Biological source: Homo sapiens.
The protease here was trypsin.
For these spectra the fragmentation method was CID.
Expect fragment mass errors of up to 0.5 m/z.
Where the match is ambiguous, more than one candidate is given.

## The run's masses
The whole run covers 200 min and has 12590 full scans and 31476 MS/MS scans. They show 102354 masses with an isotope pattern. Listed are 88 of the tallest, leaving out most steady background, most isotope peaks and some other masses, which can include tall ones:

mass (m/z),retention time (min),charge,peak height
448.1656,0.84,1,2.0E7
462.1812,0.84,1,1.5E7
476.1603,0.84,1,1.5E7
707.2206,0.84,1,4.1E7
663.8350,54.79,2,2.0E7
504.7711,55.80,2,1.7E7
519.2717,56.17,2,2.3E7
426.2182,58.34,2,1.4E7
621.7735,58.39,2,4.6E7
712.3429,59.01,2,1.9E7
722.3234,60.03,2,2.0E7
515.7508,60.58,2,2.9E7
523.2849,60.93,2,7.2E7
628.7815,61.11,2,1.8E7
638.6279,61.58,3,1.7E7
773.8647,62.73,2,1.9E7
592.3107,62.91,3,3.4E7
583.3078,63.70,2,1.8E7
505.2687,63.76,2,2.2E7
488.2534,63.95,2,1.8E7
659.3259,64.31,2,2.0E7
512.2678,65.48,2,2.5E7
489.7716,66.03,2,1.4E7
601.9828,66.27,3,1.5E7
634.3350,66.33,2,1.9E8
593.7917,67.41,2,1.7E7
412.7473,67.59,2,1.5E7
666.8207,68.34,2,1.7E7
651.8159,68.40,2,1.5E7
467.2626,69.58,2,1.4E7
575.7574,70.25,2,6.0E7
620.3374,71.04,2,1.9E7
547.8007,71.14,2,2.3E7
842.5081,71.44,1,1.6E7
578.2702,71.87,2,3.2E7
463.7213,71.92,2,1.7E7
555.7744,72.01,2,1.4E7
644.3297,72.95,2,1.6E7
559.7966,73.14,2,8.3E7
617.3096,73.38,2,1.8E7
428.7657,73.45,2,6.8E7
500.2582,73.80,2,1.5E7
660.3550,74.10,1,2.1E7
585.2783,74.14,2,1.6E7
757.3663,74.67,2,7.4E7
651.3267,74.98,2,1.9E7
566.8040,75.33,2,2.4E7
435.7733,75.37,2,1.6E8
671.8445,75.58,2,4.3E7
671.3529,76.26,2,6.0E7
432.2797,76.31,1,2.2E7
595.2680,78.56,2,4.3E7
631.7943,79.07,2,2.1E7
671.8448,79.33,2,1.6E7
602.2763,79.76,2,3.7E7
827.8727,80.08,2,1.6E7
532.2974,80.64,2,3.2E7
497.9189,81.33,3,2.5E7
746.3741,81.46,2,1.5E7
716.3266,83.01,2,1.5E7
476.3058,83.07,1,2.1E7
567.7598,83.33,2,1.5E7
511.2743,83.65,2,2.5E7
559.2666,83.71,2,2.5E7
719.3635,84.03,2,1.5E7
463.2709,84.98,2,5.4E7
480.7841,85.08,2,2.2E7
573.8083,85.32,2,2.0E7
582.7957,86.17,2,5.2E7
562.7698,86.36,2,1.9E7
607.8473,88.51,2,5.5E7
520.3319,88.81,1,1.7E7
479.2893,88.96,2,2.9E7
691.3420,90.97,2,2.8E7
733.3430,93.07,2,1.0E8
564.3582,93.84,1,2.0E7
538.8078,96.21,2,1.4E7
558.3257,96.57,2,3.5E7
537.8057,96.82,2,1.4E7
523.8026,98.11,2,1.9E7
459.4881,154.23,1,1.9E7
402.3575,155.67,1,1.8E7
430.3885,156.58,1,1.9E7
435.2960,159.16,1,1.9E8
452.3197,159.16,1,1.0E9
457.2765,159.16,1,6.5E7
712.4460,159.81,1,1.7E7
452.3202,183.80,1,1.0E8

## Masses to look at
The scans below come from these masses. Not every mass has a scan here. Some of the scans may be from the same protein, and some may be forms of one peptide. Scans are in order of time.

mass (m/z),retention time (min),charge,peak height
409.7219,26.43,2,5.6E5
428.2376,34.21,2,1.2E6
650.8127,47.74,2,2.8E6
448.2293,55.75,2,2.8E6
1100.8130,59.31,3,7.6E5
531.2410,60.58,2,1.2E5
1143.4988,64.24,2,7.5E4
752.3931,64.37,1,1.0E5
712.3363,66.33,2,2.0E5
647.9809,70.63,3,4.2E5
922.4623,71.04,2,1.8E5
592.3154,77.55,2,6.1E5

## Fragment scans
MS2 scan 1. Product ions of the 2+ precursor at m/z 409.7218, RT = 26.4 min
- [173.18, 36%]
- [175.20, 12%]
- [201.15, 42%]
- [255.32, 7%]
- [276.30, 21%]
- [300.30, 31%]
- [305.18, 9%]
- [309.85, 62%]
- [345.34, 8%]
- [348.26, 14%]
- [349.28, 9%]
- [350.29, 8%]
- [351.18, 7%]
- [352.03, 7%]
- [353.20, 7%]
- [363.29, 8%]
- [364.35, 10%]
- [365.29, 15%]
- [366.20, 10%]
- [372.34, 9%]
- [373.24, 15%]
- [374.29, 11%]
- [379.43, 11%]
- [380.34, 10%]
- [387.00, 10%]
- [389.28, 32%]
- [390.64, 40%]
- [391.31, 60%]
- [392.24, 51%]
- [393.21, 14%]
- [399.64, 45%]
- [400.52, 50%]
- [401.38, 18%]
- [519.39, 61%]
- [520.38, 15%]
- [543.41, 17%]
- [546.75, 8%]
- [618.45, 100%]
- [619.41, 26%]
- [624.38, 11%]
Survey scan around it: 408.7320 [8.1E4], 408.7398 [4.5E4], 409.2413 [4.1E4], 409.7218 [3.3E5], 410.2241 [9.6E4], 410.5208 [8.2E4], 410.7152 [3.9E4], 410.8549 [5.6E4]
Candidates, best first:
1. SLVQDTR: very strong
From: Adipocyte enhancer-binding protein 1 (AEBP1, Q8IUX7)
Assigned peaks: y1+ = 175.20; y2+ = 276.30; y3+ = 391.31; y4+ = 519.39; y5+ = 618.45; y5++ = 309.85; b2+ = 201.15; b3+ = 300.30; b5+ = 543.41; a2+ = 173.18; y4+ 13C = 520.38; y5+ 13C = 619.41

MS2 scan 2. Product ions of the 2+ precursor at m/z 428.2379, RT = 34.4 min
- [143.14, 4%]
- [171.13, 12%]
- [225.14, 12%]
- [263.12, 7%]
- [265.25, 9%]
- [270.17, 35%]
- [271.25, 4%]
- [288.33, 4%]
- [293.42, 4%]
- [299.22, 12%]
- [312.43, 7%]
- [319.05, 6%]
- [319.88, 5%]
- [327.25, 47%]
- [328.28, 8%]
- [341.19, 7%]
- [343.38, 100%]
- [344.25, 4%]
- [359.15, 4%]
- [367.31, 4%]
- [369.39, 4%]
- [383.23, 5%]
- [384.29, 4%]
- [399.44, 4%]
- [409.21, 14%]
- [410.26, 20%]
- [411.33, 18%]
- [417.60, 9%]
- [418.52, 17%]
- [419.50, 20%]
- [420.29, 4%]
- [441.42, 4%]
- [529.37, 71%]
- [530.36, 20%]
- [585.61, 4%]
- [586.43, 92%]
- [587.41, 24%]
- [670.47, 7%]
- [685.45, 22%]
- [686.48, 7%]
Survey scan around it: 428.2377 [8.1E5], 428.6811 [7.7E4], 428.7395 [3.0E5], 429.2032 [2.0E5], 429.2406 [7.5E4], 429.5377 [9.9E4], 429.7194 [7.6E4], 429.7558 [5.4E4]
Candidates, best first:
1. GLVGPP[Oxidation]GSR: moderate
From: Collagen alpha-2(V) chain (COL5A2, P05997), if the peptide is right
Assigned peaks: y3+ = 319.05; y5+ = 529.37; y5++ = 265.25; y6+ = 586.43; y7+ = 685.45; y7++ = 343.38; b2+ = 171.13; b3+ = 270.17; b4+ = 327.25; a2+ = 143.14; a4+ = 299.22; parent-H2O++ = 419.50; y5+ 13C = 530.36; y6+ 13C = 587.41; y7+ 13C = 686.48

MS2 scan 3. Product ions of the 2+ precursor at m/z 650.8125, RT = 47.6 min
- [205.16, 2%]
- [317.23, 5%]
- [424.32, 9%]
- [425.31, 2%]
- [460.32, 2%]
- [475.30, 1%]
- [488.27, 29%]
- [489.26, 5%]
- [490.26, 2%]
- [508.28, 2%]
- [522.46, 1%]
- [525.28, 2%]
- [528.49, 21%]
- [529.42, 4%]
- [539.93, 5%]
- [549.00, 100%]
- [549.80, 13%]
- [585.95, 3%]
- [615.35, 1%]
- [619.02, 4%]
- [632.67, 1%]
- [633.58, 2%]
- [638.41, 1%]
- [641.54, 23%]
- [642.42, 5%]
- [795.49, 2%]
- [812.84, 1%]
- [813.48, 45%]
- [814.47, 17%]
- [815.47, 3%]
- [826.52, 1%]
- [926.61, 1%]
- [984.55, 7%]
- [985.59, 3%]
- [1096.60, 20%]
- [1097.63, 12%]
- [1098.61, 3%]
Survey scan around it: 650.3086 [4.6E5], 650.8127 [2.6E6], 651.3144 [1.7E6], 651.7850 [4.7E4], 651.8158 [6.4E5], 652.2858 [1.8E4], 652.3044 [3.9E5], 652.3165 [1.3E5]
Candidates, best first:
1. GM[Oxidation]P[Oxidation]GLP[Oxidation]GPAGTP[Oxidation]GK: weak
2. GM[Oxidation]P[Oxidation]GLPGP[Oxidation]AGTP[Oxidation]GK: very weak
From: Collagen alpha-2(V) chain (COL5A2, P05997), if the peptide is right
Assigned peaks for the leading candidate: y3+ = 317.23; y5+ = 475.30; y9+ = 813.48; y12+ = 1096.60; y12++ = 549.00; b2+ = 205.16; b5+ = 488.27; b9+ = 826.52; b11+ = 984.55; y9-H2O+ = 795.49; y12-H2O++ = 539.93; parent-H2O++ = 641.54; b5+ 13C = 489.26; y9+ 13C = 814.47; b11+ 13C = 985.59

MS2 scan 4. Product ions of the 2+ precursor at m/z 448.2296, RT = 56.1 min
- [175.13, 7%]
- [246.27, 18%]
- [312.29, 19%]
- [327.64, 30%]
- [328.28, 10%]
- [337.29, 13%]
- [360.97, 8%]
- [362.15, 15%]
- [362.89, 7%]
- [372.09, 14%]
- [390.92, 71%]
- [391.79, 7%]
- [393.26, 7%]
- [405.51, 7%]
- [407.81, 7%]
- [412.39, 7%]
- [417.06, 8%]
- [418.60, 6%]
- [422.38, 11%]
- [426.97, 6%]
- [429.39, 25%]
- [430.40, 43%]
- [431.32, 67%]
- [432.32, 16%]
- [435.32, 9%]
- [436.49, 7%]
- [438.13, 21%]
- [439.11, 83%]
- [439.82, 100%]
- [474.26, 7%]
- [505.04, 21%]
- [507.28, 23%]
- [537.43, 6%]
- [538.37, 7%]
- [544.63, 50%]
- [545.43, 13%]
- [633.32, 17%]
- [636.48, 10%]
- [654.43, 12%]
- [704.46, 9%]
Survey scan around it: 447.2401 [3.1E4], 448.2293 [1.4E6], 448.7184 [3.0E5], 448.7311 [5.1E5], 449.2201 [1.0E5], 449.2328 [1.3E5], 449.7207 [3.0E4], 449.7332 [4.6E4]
Candidates, best first:
1. NMSRM[Oxidation]LK: very weak
From: Tubulin polyglutamylase TTLL6 (TTLL6, Q8N841), if the peptide is right
Assigned peaks: b2+ = 246.27; y5-NH3+ = 633.32; parent-H2O++ = 439.11

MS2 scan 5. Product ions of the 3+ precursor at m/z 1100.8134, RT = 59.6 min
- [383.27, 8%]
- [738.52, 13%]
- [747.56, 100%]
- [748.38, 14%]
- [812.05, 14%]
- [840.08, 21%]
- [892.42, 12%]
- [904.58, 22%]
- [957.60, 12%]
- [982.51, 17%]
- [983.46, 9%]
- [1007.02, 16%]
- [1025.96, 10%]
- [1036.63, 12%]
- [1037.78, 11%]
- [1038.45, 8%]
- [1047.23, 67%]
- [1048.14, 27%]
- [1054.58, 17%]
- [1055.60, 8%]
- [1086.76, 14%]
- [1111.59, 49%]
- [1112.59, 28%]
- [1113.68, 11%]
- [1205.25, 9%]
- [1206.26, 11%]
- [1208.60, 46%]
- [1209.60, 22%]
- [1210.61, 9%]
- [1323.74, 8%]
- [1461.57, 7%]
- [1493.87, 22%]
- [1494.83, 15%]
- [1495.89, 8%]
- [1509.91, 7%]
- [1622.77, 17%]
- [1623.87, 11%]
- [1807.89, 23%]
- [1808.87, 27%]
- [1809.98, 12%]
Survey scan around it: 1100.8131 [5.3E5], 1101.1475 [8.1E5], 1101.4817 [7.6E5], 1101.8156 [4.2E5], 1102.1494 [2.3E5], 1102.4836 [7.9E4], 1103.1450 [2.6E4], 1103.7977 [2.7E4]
Candidates, best first:
1. GPAGP[Oxidation]P[Oxidation]GGP[Oxidation]GDKGDP[Oxidation]GEDGQP[Oxidation]GPDGPP[Oxidation]GPAGTTGQR: very weak
2. GP[Oxidation]AGPP[Oxidation]GGP[Oxidation]GDKGDP[Oxidation]GEDGQP[Oxidation]GPDGPP[Oxidation]GPAGTTGQR: very weak
From: Collagen alpha-2(V) chain (COL5A2, P05997), if the peptide is right
Assigned peaks for the leading candidate: y10+ = 957.60; y11+ = 1054.58; y12+ = 1111.59; y14+ = 1323.74; y16+ = 1493.87; y16++ = 747.56; y18++ = 840.08; y22++ = 1047.23; y32++ = 1509.91; y32+++ = 1007.02; y33+++ = 1025.96; b14+ = 1208.60; b18+ = 1622.77; b18++ = 812.05; b20+ = 1807.89; b20++ = 904.58; b24-H2O++ = 1086.76; b12+ or y11-H2O+ = 1036.63; y11+ 13C = 1055.60; y12+ 13C = 1112.59; b14+ 13C = 1209.60; y16+ 13C = 1494.83; b18+ 13C = 1623.87; b20+ 13C = 1808.87

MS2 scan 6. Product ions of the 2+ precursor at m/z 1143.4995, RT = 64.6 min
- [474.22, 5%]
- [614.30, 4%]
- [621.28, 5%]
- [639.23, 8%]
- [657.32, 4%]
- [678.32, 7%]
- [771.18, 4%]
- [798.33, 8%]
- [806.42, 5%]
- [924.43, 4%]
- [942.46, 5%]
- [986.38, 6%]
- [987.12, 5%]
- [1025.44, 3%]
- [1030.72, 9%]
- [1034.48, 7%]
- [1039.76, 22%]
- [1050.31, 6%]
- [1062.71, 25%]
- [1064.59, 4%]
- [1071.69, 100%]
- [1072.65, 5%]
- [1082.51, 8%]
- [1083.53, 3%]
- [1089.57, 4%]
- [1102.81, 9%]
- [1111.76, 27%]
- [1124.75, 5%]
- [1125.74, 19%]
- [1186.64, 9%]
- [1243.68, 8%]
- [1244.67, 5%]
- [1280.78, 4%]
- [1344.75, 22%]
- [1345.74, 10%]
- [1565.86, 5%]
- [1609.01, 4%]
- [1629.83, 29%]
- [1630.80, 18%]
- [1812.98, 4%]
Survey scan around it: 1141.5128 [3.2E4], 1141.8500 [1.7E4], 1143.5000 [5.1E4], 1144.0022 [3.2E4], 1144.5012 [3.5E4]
Candidates, best first:
1. GSP[Oxidation]GPSGTP[Oxidation]GDTGPP[Oxidation]GLQGM[Oxidation]P[Oxidation]GER: weak
From: Collagen alpha-2(V) chain (COL5A2, P05997), if the peptide is right
Assigned peaks: y4+ = 474.22; y5+ = 621.28; y6+ = 678.32; y7+ = 806.42; y10+ = 1089.57; y11+ = 1186.64; y12+ = 1243.68; y13+ = 1344.75; y16+ = 1629.83; y22++ = 1071.69; b8+ = 657.32; b11+ = 942.46; b20+ = 1812.98; y22-H2O++ = 1062.71; b8-H2O+ = 639.23; b11-H2O+ = 924.43; b12-H2O+ = 1025.44; b13-H2O+ = 1082.51; y12+ 13C = 1244.67; y13+ 13C = 1345.74; y16+ 13C = 1630.80

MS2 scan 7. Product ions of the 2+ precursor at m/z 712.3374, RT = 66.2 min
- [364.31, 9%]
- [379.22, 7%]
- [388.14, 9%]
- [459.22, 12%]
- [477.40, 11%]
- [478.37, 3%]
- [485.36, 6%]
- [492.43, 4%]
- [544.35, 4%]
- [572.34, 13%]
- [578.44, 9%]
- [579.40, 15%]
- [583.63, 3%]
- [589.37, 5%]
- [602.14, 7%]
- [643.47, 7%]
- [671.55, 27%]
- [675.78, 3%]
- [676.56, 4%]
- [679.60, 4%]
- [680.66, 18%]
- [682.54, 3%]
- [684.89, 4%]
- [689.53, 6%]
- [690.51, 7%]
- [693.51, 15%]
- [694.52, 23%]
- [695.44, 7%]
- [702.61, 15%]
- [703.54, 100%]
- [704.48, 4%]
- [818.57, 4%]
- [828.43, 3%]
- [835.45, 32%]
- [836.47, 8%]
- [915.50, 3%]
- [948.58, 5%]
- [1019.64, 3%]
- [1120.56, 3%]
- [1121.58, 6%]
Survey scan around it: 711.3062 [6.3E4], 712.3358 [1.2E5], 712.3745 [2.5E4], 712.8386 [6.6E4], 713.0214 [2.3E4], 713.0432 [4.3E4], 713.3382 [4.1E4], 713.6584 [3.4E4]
Candidates, best first:
1. QEM[Oxidation]AIQQSLGM[Oxidation]R: very strong
From: Coiled-coil domain-containing protein 80 (CCDC80, Q76M96)
Assigned peaks: y3+ = 379.22; y4+ = 492.43; y5+ = 579.40; y7+ = 835.45; y8+ = 948.58; y9+ = 1019.64; b5+ = 589.37; b3-NH3+ = 388.14; b4-NH3+ = 459.22; b5-NH3+ = 572.34; b7-NH3+ = 828.43; b8-NH3+ = 915.50; parent-H2O++ = 703.54; y7+ 13C = 836.47

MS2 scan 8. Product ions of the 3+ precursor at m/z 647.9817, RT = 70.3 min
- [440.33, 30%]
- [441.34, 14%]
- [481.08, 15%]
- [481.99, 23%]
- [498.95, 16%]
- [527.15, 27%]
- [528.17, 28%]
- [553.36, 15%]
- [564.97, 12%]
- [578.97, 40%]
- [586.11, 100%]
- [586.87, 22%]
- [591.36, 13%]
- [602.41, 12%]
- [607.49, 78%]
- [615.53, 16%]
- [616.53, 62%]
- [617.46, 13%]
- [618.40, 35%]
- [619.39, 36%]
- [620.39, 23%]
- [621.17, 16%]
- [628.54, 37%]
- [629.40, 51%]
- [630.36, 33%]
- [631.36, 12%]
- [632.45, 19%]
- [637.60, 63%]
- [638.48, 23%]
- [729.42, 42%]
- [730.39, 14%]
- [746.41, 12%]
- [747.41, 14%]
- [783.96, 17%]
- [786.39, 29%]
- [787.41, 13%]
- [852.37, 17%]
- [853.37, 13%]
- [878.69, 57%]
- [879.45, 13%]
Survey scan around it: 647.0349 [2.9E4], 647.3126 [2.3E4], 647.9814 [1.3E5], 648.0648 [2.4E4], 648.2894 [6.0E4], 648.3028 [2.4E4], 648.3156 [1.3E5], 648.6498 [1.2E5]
Candidates, best first:
1. GEP[Oxidation]GPHGIQGPIGPP[Oxidation]GEEGK: very weak
From: Collagen alpha-2(V) chain (COL5A2, P05997), if the peptide is right
Assigned peaks: y6+ = 632.45; y7+ = 729.42; y8+ = 786.39; y10++ = 498.95; y18++ = 878.69; y18+++ = 586.11; y19+++ = 629.40; b12++ = 578.97; b13++ = 607.49; b6+ or y12++ = 591.36; y7+ 13C = 730.39; y8+ 13C = 787.41

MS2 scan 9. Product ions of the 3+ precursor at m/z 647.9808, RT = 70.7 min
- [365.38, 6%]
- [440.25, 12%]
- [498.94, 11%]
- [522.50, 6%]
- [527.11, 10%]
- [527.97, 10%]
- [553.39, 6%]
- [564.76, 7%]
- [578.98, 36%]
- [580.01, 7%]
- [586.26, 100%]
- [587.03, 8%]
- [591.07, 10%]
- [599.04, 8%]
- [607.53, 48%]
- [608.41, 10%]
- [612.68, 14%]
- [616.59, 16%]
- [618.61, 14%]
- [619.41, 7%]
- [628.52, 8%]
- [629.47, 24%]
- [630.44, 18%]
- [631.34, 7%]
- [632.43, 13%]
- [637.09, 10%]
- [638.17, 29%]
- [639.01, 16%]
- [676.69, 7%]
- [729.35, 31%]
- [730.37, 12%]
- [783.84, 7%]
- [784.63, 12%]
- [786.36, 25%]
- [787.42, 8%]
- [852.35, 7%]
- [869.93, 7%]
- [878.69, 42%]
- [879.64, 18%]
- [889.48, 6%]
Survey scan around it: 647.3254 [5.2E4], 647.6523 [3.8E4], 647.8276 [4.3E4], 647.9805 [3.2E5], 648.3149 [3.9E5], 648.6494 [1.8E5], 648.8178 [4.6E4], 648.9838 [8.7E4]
Candidates, best first:
1. GEP[Oxidation]GPHGIQGPIGPP[Oxidation]GEEGK: very weak
From: Collagen alpha-2(V) chain (COL5A2, P05997), if the peptide is right
Assigned peaks: y6+ = 632.43; y7+ = 729.35; y7++ = 365.38; y8+ = 786.36; y10++ = 498.94; y11++ = 527.11; y14++ = 676.69; y18++ = 878.69; y18+++ = 586.26; b9+ = 889.48; b11++ = 522.50; b12++ = 578.98; b13++ = 607.53; y16-H2O++ = 784.63; b6+ or y12++ = 591.07; y7+ 13C = 730.37; y8+ 13C = 787.42

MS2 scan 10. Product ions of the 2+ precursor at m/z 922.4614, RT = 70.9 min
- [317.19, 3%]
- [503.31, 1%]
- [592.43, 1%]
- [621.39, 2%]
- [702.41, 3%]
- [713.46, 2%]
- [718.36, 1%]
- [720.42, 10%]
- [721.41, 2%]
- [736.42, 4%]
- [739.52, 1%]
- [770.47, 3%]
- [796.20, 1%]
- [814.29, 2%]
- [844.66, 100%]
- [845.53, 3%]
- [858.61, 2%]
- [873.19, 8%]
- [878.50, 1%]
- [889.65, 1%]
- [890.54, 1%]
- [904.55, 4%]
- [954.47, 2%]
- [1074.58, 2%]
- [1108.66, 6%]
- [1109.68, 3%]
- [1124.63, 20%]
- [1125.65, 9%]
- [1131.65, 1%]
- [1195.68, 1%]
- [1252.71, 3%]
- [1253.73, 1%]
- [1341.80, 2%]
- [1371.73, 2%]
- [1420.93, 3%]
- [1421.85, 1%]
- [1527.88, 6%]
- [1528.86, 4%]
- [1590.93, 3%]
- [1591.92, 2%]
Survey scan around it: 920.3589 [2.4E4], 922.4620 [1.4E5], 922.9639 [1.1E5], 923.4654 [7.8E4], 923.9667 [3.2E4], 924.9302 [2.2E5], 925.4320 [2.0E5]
Candidates, best first:
1. VGPP[Oxidation]GPAGAP[Oxidation]GP[Oxidation]AGPLGEP[Oxidation]GK: moderate
From: Collagen alpha-2(V) chain (COL5A2, P05997), if the peptide is right
Assigned peaks: y3+ = 317.19; y7+ = 713.46; y8+ = 770.47; y12+ = 1124.63; y14+ = 1252.71; y16+ = 1420.93; y18+ = 1590.93; y19++ = 844.66; y20++ = 873.19; b9+ = 720.42; b11+ = 890.54; b13+ = 1074.58; b14+ = 1131.65; b16+ = 1341.80; b18+ = 1527.88; b9-H2O+ = 702.41; b9+ 13C = 721.41; y12+ 13C = 1125.65; y14+ 13C = 1253.73; y16+ 13C = 1421.85; b18+ 13C = 1528.86; y18+ 13C = 1591.92

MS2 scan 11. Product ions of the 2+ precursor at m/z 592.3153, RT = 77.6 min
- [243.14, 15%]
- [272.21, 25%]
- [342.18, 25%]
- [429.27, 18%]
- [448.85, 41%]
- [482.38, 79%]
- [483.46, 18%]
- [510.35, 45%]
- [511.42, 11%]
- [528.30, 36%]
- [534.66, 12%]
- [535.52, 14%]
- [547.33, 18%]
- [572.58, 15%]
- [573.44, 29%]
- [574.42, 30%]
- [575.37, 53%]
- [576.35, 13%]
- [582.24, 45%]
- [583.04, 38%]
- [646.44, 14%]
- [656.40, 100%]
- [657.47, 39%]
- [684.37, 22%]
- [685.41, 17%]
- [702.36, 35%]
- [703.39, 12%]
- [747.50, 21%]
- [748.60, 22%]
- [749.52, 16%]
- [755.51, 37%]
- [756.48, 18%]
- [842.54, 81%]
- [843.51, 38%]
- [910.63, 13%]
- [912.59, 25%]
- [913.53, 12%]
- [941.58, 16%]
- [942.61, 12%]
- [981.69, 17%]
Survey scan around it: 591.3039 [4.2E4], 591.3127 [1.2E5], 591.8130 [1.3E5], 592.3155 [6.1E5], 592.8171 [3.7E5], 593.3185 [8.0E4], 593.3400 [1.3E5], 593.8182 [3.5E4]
Candidates, best first:
1. GGQVSVC[Propionamide]PLPR: strong
From: Integrin alpha-M (ITGAM, P11215) (or a close relative)
Assigned peaks: y2+ = 272.21; y4+ = 482.38; y5+ = 656.40; y6+ = 755.51; y7+ = 842.54; y8+ = 941.58; y9++ = 535.52; b3+ = 243.14; b4+ = 342.18; b5+ = 429.27; b6+ = 528.30; b7+ = 702.36; b9+ = 912.59; b6-H2O+ = 510.35; b7-H2O+ = 684.37; y4+ 13C = 483.46; b6-H2O+ 13C = 511.42; y5+ 13C = 657.47; b7+ 13C = 703.39; y6+ 13C = 756.48; y7+ 13C = 843.51; b9+ 13C = 913.53; y8+ 13C = 942.61

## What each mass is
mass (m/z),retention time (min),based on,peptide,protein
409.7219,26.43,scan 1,SLVQDTR,AEBP1
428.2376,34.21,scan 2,GLVGPP[Oxidation]GSR (uncertain),"COL5A2, if the peptide is right"
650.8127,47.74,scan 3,GM[Oxidation]P[Oxidation]GLP[Oxidation]GPAGTP[Oxidation]GK (uncertain),"COL5A2, if the peptide is right"
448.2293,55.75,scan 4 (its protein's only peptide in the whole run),NMSRM[Oxidation]LK (only a guess),"TTLL6, if the peptide is right (rests on one peptide)"
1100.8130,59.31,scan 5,GPAGP[Oxidation]P[Oxidation]GGP[Oxidation]GDKGDP[Oxidation]GEDGQP[Oxidation]GPDGPP[Oxidation]GPAGTTGQR (only a guess),"COL5A2, if the peptide is right"
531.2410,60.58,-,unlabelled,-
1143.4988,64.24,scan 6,GSP[Oxidation]GPSGTP[Oxidation]GDTGPP[Oxidation]GLQGM[Oxidation]P[Oxidation]GER (only a guess),"COL5A2, if the peptide is right"
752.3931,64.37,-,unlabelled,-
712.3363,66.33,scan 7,QEM[Oxidation]AIQQSLGM[Oxidation]R,CCDC80
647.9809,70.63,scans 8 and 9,GEP[Oxidation]GPHGIQGPIGPP[Oxidation]GEEGK (only a guess),"COL5A2, if the peptide is right"
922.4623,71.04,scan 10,VGPP[Oxidation]GPAGAP[Oxidation]GP[Oxidation]AGPLGEP[Oxidation]GK (uncertain),"COL5A2, if the peptide is right"
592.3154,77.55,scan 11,GGQVSVC[Propionamide]PLPR,ITGAM (or a close relative)